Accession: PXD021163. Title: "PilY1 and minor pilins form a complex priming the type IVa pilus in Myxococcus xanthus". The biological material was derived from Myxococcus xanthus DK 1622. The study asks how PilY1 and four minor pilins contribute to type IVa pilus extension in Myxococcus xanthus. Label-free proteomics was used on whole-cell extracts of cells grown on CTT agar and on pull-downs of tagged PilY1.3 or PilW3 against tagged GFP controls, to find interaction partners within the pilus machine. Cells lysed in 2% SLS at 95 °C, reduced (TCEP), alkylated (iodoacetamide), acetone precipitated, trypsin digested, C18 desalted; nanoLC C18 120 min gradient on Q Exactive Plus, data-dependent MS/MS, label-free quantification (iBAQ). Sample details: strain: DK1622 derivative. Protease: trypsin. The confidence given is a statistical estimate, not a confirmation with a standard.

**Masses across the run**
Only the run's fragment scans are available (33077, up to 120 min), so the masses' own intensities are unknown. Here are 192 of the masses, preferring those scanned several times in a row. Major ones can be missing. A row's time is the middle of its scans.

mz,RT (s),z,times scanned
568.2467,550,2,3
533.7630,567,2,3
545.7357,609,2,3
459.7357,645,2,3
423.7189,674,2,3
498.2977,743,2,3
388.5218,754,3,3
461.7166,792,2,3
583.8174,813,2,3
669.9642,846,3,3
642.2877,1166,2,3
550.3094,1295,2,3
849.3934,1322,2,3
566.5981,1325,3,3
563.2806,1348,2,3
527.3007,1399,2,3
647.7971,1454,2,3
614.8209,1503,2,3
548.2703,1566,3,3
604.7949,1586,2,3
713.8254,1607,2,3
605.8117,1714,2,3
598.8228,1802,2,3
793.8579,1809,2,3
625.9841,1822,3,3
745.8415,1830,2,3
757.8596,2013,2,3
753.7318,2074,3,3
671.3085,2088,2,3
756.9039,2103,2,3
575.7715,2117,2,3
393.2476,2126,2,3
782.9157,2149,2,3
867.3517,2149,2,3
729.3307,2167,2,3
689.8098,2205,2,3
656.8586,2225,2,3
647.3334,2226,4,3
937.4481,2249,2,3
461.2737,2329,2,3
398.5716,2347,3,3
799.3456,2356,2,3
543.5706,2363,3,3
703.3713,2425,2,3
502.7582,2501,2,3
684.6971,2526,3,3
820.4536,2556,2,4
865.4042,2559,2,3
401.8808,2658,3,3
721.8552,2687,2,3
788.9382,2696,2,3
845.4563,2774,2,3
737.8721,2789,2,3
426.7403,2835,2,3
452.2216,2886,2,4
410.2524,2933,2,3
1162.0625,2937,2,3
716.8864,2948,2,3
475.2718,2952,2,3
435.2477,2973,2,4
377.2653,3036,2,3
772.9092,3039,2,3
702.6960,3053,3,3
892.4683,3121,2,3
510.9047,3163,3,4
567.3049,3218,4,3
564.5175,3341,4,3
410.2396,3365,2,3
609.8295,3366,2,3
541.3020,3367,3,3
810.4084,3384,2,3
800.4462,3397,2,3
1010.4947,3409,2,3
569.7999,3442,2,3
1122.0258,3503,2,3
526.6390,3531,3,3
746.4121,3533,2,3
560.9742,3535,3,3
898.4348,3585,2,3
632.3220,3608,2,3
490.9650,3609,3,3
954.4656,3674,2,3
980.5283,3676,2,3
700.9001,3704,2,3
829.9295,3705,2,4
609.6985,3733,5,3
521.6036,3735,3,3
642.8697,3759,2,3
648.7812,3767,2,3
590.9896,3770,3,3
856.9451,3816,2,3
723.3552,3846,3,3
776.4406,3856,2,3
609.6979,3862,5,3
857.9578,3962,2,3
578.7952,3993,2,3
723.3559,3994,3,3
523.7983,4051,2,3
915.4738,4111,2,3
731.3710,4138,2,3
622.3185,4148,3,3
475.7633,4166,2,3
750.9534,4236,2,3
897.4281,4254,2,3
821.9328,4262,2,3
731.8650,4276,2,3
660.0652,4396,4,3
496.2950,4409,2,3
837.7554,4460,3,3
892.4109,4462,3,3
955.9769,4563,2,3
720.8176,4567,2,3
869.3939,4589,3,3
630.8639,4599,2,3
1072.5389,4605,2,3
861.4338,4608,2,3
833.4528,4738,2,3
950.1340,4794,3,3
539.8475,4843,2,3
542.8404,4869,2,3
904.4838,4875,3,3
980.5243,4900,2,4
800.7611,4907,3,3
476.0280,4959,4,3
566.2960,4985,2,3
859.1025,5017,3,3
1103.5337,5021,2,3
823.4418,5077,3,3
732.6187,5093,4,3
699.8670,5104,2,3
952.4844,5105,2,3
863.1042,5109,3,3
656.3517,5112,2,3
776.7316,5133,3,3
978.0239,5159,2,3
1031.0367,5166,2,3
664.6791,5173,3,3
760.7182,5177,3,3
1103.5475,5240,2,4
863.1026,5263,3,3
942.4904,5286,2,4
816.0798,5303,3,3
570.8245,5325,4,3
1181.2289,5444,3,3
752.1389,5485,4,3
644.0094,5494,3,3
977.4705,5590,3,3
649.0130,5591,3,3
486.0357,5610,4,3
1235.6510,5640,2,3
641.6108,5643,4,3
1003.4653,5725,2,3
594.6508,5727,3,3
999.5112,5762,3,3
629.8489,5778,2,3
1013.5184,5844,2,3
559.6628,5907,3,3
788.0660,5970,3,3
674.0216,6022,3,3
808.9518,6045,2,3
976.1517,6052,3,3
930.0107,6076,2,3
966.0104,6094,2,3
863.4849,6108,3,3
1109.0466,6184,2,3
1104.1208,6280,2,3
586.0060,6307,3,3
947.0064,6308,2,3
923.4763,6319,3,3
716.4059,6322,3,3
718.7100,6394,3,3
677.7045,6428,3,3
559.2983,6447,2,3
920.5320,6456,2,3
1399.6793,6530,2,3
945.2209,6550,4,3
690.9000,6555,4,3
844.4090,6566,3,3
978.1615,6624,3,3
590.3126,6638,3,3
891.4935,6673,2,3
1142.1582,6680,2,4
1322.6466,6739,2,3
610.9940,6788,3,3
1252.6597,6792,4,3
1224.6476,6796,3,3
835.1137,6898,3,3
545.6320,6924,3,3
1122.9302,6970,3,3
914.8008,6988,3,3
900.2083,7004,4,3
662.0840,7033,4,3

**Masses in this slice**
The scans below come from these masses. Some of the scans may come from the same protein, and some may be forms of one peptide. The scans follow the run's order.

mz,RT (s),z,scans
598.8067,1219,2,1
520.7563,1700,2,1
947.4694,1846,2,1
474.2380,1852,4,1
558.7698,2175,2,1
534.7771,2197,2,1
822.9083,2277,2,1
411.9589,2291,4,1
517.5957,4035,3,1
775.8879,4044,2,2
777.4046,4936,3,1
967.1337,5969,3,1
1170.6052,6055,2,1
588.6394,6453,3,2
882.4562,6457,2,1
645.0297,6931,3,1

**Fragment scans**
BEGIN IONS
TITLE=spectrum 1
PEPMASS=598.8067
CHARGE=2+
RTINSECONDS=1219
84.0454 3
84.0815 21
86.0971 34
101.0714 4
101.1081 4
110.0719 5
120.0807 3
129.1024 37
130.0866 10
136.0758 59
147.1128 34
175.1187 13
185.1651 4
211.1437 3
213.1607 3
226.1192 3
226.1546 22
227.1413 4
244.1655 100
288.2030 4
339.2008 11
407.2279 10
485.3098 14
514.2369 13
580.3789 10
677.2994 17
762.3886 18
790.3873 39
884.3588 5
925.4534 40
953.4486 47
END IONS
Assignment: RNNEYLYPK, probability 99%
Fragment assignments: 147.1128 = y1 | 244.1655 = y2 | 407.2279 = y3 | 514.2369 = b4 | 677.2994 = b5 | 790.3873 = b6 | 953.4486 = b7 | 129.1024 = y1-H2O | 130.0866 = y1-NH3 | 226.1546 = y2-H2O | 227.1413 = y2-NH3 | 762.3886 = a6 | 925.4534 = a7 | 84.0454 = immonium E-H2O | 84.0815 = immonium K-NH3 | 86.0971 = immonium L/I | 101.1081 = immonium K | 136.0758 = immonium Y

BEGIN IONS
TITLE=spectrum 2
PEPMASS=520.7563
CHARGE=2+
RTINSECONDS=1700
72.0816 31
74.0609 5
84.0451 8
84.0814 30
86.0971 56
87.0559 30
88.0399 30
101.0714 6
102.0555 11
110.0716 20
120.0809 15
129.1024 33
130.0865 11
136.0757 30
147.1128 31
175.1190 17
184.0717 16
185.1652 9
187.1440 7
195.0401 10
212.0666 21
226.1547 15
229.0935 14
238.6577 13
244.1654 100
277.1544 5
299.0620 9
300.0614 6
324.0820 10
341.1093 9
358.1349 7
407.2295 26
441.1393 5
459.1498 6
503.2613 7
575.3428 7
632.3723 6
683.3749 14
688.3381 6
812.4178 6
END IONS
Against scan 1, this peptide measures about 156.10 Da lighter. The peaks in common include that scan's y1, y2 and y3. Shifted by that mass: that scan's b4 to 358.1349 (b3 here).
Assignment: NNEYLYPK, probability 99%
Fragment assignments: 147.1128 = y1 | 244.1654 = y2 | 407.2295 = y3 | 683.3749 = y5 | 812.4178 = y6 | 229.0935 = b2 | 358.1349 = b3 | 129.1024 = y1-H2O | 130.0865 = y1-NH3 | 226.1547 = y2-H2O | 212.0666 = b2-NH3 | 341.1093 = b3-NH3 | 87.0559 = a1 | 277.1544 = int. YL | 84.0451 = immonium E-H2O | 84.0814 = immonium K-NH3 | 86.0971 = immonium L/I | 102.0555 = immonium E | 136.0757 = immonium Y

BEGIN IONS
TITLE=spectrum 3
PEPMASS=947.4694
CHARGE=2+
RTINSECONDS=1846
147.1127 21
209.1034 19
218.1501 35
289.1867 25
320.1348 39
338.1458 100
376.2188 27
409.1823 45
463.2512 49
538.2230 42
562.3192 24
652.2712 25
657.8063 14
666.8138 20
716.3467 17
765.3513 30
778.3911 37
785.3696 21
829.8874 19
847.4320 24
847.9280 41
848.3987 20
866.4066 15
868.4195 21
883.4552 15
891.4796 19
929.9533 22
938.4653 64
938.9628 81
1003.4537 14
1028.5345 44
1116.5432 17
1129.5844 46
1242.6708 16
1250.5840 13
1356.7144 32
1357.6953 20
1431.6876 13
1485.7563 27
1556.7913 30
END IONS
Assignment: EAHAENLTHLSEVSSAAK, probability 98%
Fragment assignments: 147.1127 = y1 | 218.1501 = y2 | 289.1867 = y3 | 376.2188 = y4 | 463.2512 = y5 | 562.3192 = y6 | 778.3911 = y8 | 891.4796 = y9 | 1028.5345 = y10 | 1129.5844 = y11 | 1242.6708 = y12 | 1356.7144 = y13 | 1485.7563 = y14 | 1556.7913 = y15 | 847.4320 = y16(2+) | 338.1458 = b3 | 409.1823 = b4 | 538.2230 = b5 | 652.2712 = b6 | 765.3513 = b7 | 866.4066 = b8 | 1003.4537 = b9 | 1116.5432 = b10 | 666.8138 = b12(2+) | 1431.6876 = b13 | 716.3467 = b13(2+) | 320.1348 = b3-H2O | 657.8063 = b12-H2O(2+) | 829.8874 = b16-H2O(2+) | 938.4653 = precursor-H2O(2+) | 938.9628 = precursor-NH3(2+) | 209.1034 = int. AH | 847.9280 = y16(2+) 13C

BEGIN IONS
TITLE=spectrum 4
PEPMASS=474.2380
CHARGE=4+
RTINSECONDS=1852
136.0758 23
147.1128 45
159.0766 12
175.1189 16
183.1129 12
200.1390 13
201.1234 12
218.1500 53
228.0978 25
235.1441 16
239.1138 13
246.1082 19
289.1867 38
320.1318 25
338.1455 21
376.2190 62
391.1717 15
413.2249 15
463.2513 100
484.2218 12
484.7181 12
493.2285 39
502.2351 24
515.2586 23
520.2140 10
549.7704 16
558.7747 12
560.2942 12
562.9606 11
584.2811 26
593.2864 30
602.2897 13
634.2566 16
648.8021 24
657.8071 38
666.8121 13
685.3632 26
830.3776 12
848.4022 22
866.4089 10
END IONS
Same neutral mass as scan 3, in a different charge state and at about the same time. Shared peaks include scan 3's b3, b12(2+), y1, y2, y3, y4 and y5.
Assignment: EAHAENLTHLSEVSSAAK, probability 99%
Fragment assignments: 147.1128 = y1 | 218.1500 = y2 | 289.1867 = y3 | 376.2190 = y4 | 463.2513 = y5 | 338.1455 = b3 | 502.2351 = b9(2+) | 558.7747 = b10(2+) | 602.2897 = b11(2+) | 666.8121 = b12(2+) | 200.1390 = y2-H2O | 201.1234 = y2-NH3 | 320.1318 = b3-H2O | 391.1717 = b4-H2O | 520.2140 = b5-H2O | 634.2566 = b6-H2O | 493.2285 = b9-H2O(2+) | 549.7704 = b10-H2O(2+) | 593.2864 = b11-H2O(2+) | 657.8071 = b12-H2O(2+) | 830.3776 = b16-NH3(2+) | 159.0766 = int. SA | 228.0978 = int. SSA-H2O | 239.1138 = int. TH | 246.1082 = int. SSA

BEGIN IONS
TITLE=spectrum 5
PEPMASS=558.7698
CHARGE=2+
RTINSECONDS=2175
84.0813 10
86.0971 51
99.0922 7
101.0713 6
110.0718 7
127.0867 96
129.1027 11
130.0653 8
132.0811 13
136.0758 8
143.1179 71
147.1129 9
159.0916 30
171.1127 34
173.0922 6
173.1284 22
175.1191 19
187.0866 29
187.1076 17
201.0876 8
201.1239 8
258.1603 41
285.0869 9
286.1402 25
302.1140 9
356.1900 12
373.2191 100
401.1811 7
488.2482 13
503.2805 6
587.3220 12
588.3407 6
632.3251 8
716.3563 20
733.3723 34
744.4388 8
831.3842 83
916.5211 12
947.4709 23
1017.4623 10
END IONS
Assignment: VWDEVDPTR, probability 99%
Fragment assignments: 175.1191 = y1 | 373.2191 = y3 | 488.2482 = y4 | 716.3563 = y6 | 831.3842 = y7 | 1017.4623 = y8 | 401.1811 = b3 | 356.1900 = y3-NH3 | 258.1603 = a2 | 159.0916 = immonium W
Probable co-eluting peptide: GLDVTEENLK [z=2] - 147.1129 = y1 | 171.1127 = b2 | 286.1402 = b3 | 503.2805 = y4 | 632.3251 = y5 | 733.3723 = y6 | 947.4709 = y8

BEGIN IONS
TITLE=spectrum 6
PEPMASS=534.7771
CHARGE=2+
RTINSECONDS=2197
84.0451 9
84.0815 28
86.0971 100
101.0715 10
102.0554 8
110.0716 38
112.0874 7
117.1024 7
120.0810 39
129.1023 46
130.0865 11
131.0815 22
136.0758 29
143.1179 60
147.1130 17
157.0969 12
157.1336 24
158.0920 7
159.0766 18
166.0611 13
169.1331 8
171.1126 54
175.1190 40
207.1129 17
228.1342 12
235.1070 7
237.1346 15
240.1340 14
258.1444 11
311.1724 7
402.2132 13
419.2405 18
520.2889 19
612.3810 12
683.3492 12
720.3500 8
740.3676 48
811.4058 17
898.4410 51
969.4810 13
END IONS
Assignment: VASAGYTPFR, probability 99%
Fragment assignments: 175.1190 = y1 | 419.2405 = y3 | 520.2889 = y4 | 683.3492 = y5 | 740.3676 = y6 | 811.4058 = y7 | 898.4410 = y8 | 969.4810 = y9 | 171.1126 = b2 | 258.1444 = b3 | 158.0920 = y1-NH3 | 402.2132 = y3-NH3 | 240.1340 = b3-H2O | 311.1724 = b4-H2O | 143.1179 = a2 | 131.0815 = int. AS-CO | 159.0766 = int. AS | 112.0874 = immonium R-NH3 | 120.0810 = immonium F | 136.0758 = immonium Y

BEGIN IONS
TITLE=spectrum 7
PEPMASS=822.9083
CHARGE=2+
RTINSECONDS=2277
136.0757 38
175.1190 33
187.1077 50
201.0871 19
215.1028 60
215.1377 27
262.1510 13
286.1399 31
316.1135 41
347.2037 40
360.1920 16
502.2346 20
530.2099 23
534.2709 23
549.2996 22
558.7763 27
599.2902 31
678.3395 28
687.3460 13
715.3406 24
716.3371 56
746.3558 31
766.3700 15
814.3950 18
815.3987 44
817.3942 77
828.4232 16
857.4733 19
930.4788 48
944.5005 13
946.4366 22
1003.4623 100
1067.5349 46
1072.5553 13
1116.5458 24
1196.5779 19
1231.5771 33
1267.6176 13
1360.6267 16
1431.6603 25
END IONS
Assignment: LTYAEHLAFHDTAR, probability 99%
Fragment assignments: 175.1190 = y1 | 347.2037 = y3 | 599.2902 = y5 | 746.3558 = y6 | 817.3942 = y7 | 930.4788 = y8 | 1067.5349 = y9 | 534.2709 = y9(2+) | 1196.5779 = y10 | 1267.6176 = y11 | 766.3700 = y13(2+) | 215.1377 = b2 | 715.3406 = b6 | 828.4232 = b7 | 360.1920 = b3-H2O | 687.3460 = a6 | 814.3950 = precursor-NH3(2+) | 201.0871 = int. AE | 136.0757 = immonium Y
Probable co-eluting peptide: DVAEDIGMHESTVSR [z=2] - 215.1028 = b2 | 262.1510 = y2 | 286.1399 = b3 | 530.2099 = b5 | 549.2996 = y5 | 678.3395 = y6 | 815.3987 = y7 | 946.4366 = y8 | 1003.4623 = y9 | 1116.5458 = y10 | 1231.5771 = y11 | 1431.6603 = y13

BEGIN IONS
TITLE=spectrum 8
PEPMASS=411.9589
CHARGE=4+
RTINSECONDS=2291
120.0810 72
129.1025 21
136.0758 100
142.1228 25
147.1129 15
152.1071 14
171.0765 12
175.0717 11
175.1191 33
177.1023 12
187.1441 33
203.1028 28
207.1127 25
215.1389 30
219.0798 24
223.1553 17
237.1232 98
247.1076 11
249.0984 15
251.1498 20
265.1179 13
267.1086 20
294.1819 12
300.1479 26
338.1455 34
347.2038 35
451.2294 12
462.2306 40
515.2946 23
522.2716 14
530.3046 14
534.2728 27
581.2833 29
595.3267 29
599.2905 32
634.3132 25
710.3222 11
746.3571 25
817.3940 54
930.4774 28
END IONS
Same neutral mass as scan 7, at another charge and at about the same time. Shared peaks include scan 7's b2, y1, y3, y5, y6, y7, y8 and y9(2+).
Assignment: LTYAEHLAFHDTAR, probability 99%
Fragment assignments: 175.1191 = y1 | 347.2038 = y3 | 462.2306 = y4 | 599.2905 = y5 | 300.1479 = y5(2+) | 746.3571 = y6 | 817.3940 = y7 | 930.4774 = y8 | 534.2728 = y9(2+) | 634.3132 = y11(2+) | 215.1389 = b2 | 581.2833 = y5-H2O | 187.1441 = a2 | 223.1553 = int. HL-CO | 237.1232 = int. TY-CO | 247.1076 = int. TY-H2O | 249.0984 = int. EH-H2O | 251.1498 = int. HL | 265.1179 = int. TY | 267.1086 = int. EH | 338.1455 = int. AEH | 451.2294 = int. AEHL | 120.0810 = immonium F | 136.0758 = immonium Y

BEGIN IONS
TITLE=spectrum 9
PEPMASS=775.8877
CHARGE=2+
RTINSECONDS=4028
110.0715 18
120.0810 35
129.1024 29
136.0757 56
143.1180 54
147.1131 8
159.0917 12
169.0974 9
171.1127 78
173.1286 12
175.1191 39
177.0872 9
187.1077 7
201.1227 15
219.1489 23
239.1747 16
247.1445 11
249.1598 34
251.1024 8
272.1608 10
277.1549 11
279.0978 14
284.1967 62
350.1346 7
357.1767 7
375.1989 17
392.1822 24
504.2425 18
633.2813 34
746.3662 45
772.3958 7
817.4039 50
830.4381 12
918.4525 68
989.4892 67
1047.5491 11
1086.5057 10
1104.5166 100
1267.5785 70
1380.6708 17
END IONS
Assignment: GILYDATALEEAER, probability 99%
Fragment assignments: 175.1191 = y1 | 375.1989 = y3 | 504.2425 = y4 | 633.2813 = y5 | 746.3662 = y6 | 817.4039 = y7 | 918.4525 = y8 | 989.4892 = y9 | 1104.5166 = y10 | 1267.5785 = y11 | 1380.6708 = y12 | 171.1127 = b2 | 284.1967 = b3 | 1086.5057 = y10-H2O | 143.1180 = a2 | 249.1598 = int. LY-CO | 251.1024 = int. YD-CO | 277.1549 = int. LY | 279.0978 = int. YD | 350.1346 = int. YDA | 392.1822 = int. LYD | 136.0757 = immonium Y

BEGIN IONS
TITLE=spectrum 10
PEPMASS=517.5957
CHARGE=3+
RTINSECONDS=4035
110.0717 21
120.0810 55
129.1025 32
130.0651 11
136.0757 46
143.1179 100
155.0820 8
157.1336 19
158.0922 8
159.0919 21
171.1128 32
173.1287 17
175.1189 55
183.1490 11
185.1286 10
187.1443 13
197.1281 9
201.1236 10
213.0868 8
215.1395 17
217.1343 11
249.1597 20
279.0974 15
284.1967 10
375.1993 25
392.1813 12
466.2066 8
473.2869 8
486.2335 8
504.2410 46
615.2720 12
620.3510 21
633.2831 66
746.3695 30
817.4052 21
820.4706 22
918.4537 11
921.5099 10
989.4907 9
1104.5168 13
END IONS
Same neutral mass as scan 9, in a different charge state and at about the same time. The peaks in common include that scan's y3, y4, y5, y6, y7, y8, y9 and y10.
Assignment: GILYDATALEEAER, probability 99%
Fragment assignments: 175.1189 = y1 | 375.1993 = y3 | 504.2410 = y4 | 633.2831 = y5 | 746.3695 = y6 | 817.4052 = y7 | 918.4537 = y8 | 989.4907 = y9 | 1104.5168 = y10 | 171.1128 = b2 | 284.1967 = b3 | 158.0922 = y1-NH3 | 486.2335 = y4-H2O | 615.2720 = y5-H2O | 143.1179 = a2 | 157.1336 = int. AL-CO | 185.1286 = int. AL | 279.0974 = int. YD | 392.1813 = int. LYD | 136.0757 = immonium Y
Probable co-eluting peptide: ITSLFANLR [z=2] - 215.1395 = b2 | 473.2869 = y4 | 620.3510 = y5 | 820.4706 = y7 | 921.5099 = y8

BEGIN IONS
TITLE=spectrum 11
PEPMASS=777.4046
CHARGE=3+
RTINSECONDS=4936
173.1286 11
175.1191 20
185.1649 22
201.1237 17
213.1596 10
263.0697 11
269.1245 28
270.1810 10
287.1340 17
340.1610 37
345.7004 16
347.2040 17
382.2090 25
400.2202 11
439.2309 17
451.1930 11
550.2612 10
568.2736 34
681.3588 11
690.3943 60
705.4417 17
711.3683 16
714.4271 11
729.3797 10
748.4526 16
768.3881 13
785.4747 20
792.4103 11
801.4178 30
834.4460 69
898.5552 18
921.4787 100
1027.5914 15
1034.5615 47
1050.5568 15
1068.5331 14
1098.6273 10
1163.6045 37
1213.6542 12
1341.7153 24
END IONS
Assignment: GGATISLEPGGQVELSGSPFVTAR, probability 90%
Fragment assignments: 175.1191 = y1 | 347.2040 = y3 | 690.3943 = y6 | 345.7004 = y6(2+) | 834.4460 = y8 | 921.4787 = y9 | 1034.5615 = y10 | 1163.6045 = y11 | 801.4178 = y16(2+) | 287.1340 = b4 | 400.2202 = b5 | 729.3797 = b8 | 1068.5331 = b12 | 792.4103 = y16-H2O(2+) | 269.1245 = b4-H2O | 382.2090 = b5-H2O | 711.3683 = b8-H2O | 173.1286 = int. IS-CO | 201.1237 = int. IS | 340.1610 = int. PGGQ | 439.2309 = int. PGGQV | 568.2736 = int. PGGQVE
Probable co-eluting peptide: LVGADAELAQLAGAVR [z=2] - 213.1596 = b2 | 270.1810 = b3 | 714.4271 = y7 | 1027.5914 = y10 | 1098.6273 = y11 | 1213.6542 = y12 | 1341.7153 = y14

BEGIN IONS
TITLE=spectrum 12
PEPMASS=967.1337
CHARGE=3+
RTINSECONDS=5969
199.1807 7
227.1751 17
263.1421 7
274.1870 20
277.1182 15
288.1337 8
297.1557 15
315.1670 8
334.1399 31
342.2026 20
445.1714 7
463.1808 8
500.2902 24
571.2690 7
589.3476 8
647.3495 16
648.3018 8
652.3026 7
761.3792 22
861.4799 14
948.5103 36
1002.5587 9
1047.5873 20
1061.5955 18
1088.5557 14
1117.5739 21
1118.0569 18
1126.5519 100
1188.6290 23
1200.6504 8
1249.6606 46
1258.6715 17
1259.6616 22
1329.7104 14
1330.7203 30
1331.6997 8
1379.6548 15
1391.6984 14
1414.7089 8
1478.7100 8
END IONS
Assignment: EGFEGKPPDLNDWTDHLSTLFPEVR, probability 90%
Fragment assignments: 274.1870 = y2 | 647.3495 = y5 | 861.4799 = y7 | 948.5103 = y8 | 1061.5955 = y9 | 1126.5519 = y19(2+) | 334.1399 = b3 | 463.1808 = b4 | 648.3018 = b6 | 445.1714 = b4-H2O | 277.1182 = int. FE | 288.1337 = int. WT | 297.1557 = int. EGK-H2O | 315.1670 = int. EGK

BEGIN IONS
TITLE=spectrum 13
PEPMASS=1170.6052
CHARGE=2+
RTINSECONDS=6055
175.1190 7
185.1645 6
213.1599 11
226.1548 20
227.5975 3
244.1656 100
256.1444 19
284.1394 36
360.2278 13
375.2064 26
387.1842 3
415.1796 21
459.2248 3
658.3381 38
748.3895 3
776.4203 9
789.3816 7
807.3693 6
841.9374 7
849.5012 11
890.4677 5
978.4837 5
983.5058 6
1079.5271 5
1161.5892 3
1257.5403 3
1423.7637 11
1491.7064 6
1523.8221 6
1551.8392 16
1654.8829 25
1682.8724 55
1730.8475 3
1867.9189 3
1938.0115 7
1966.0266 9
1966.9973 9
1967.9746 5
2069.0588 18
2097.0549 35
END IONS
Assignment: LVFLGYRPFGTTAQMPWMPK, probability 99%
Fragment assignments: 244.1656 = y2 | 375.2064 = y3 | 658.3381 = y5 | 789.3816 = y6 | 1491.7064 = y13 | 1867.9189 = y16 | 213.1599 = b2 | 360.2278 = b3 | 849.5012 = b7 | 1423.7637 = b13 | 1551.8392 = b14 | 776.4203 = b14(2+) | 1682.8724 = b15 | 841.9374 = b15(2+) | 890.4677 = b16(2+) | 1966.0266 = b17 | 983.5058 = b17(2+) | 2097.0549 = b18 | 226.1548 = y2-H2O | 185.1645 = a2 | 1654.8829 = a15 | 1938.0115 = a17 | 2069.0588 = a18 | 1161.5892 = precursor-H2O(2+) | 256.1444 = int. PW-CO | 284.1394 = int. PW | 415.1796 = int. MPW

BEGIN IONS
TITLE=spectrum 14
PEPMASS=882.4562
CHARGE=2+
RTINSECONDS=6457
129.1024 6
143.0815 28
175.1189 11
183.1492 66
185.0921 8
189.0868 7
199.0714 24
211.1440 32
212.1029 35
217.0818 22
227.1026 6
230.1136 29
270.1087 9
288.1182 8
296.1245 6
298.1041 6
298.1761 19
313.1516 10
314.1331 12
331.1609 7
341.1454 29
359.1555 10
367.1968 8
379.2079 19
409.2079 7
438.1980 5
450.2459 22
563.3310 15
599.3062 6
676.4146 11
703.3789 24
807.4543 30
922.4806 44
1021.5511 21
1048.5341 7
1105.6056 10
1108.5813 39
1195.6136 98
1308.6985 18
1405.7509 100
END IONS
Assignment: AASEPISSVDMLLAGFR, probability 99%
Fragment assignments: 175.1189 = y1 | 379.2079 = y3 | 450.2459 = y4 | 563.3310 = y5 | 676.4146 = y6 | 807.4543 = y7 | 922.4806 = y8 | 1021.5511 = y9 | 1108.5813 = y10 | 1195.6136 = y11 | 1308.6985 = y12 | 1405.7509 = y13 | 703.3789 = y13(2+) | 143.0815 = b2 | 230.1136 = b3 | 359.1555 = b4 | 212.1029 = b3-H2O | 341.1454 = b4-H2O | 438.1980 = b5-H2O | 331.1609 = a4 | 183.1492 = int. PI-CO | 189.0868 = int. SE-CO | 199.0714 = int. SE-H2O | 211.1440 = int. PI | 217.0818 = int. SE | 227.1026 = int. EP | 270.1087 = int. ASE-H2O | 288.1182 = int. ASE | 296.1245 = int. SEP-H2O | 298.1761 = int. PIS | 314.1331 = int. SEP | 599.3062 = int. PISSVD

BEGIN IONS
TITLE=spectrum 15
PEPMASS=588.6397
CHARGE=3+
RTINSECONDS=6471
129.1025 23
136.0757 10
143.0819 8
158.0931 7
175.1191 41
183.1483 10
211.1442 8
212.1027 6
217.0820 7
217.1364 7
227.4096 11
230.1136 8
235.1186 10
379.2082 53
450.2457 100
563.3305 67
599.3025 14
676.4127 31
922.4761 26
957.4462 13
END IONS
The same neutral mass as scan 14, in a different charge state and at about the same time. Shared peaks include scan 14's b2, b3, y1, y3, y4, y5, y6 and y8.
Assignment: AASEPISSVDMLLAGFR, probability 99%
Fragment assignments: 175.1191 = y1 | 379.2082 = y3 | 450.2457 = y4 | 563.3305 = y5 | 676.4127 = y6 | 922.4761 = y8 | 143.0819 = b2 | 230.1136 = b3 | 957.4462 = b10 | 158.0931 = y1-NH3 | 212.1027 = b3-H2O | 183.1483 = int. PI-CO | 211.1442 = int. PI | 217.0820 = int. SE | 599.3025 = int. PISSVD

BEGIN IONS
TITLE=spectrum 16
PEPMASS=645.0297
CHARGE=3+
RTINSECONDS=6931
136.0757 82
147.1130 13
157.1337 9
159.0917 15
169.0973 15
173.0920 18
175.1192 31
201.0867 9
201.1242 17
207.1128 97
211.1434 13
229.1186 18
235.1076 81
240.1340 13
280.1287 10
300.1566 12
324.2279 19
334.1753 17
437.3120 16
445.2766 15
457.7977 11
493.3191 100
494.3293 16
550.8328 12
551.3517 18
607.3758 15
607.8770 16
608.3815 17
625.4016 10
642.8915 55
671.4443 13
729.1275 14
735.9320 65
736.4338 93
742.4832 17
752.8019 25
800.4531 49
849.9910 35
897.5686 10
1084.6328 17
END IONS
Assignment: AYVEWALDAPLLFLRR, probability 99%
Fragment assignments: 175.1192 = y1 | 457.7977 = y7(2+) | 493.3191 = y8(2+) | 550.8328 = y9(2+) | 607.3758 = y10(2+) | 642.8915 = y11(2+) | 735.9320 = y12(2+) | 800.4531 = y13(2+) | 849.9910 = y14(2+) | 235.1076 = b2 | 334.1753 = b3 | 897.5686 = y7-NH3 | 207.1128 = a2 | 169.0973 = int. AP | 201.1242 = int. VE-CO | 211.1434 = int. PL | 229.1186 = int. VE | 300.1566 = int. ALD | 324.2279 = int. PLL | 136.0757 = immonium Y | 159.0917 = immonium W | 607.8770 = y10(2+) 13C | 608.3815 = y10(2+) 13C2 | 736.4338 = y12(2+) 13C

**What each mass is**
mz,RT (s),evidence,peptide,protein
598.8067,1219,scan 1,RNNEYLYPK,Glutamate--cysteine ligase (Q1D080)
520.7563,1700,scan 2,NNEYLYPK,Glutamate--cysteine ligase (Q1D080)
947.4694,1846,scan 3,EAHAENLTHLSEVSSAAK,Glutamate--cysteine ligase (Q1D080)
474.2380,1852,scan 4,EAHAENLTHLSEVSSAAK,Glutamate--cysteine ligase (Q1D080)
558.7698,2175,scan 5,VWDEVDPTR,Glutamate--cysteine ligase (Q1D080)
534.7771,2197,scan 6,VASAGYTPFR,Glutamate--cysteine ligase (Q1D080)
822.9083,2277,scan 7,LTYAEHLAFHDTAR,Glutamate--cysteine ligase (Q1D080)
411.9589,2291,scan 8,LTYAEHLAFHDTAR,Glutamate--cysteine ligase (Q1D080)
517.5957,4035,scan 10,GILYDATALEEAER,Glutamate--cysteine ligase (Q1D080)
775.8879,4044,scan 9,GILYDATALEEAER,Glutamate--cysteine ligase (Q1D080)
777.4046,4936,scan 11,GGATISLEPGGQVELSGSPFVTAR,Glutamate--cysteine ligase (Q1D080)
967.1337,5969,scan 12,EGFEGKPPDLNDWTDHLSTLFPEVR,Glutamate--cysteine ligase (Q1D080)
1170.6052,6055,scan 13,LVFLGYRPFGTTAQMPWMPK,Glutamate--cysteine ligase (Q1D080)
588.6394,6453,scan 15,AASEPISSVDMLLAGFR,Glutamate--cysteine ligase (Q1D080)
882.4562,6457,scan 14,AASEPISSVDMLLAGFR,Glutamate--cysteine ligase (Q1D080)
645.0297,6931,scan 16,AYVEWALDAPLLFLRR,Glutamate--cysteine ligase (Q1D080)

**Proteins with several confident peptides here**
- Scans 1, 2, 3, 4, 5, 6, 7, 8, 9, 10, 11, 12, 13, 14, 15 and 16: 12 peptides of Glutamate--cysteine ligase (MXAN_5806, Q1D080). These scans cover residues 8-24, 67-76, 89-130, 136-155, 232-240, 256-279, 288-312, 339-352 and 357-370 of its 445 residues.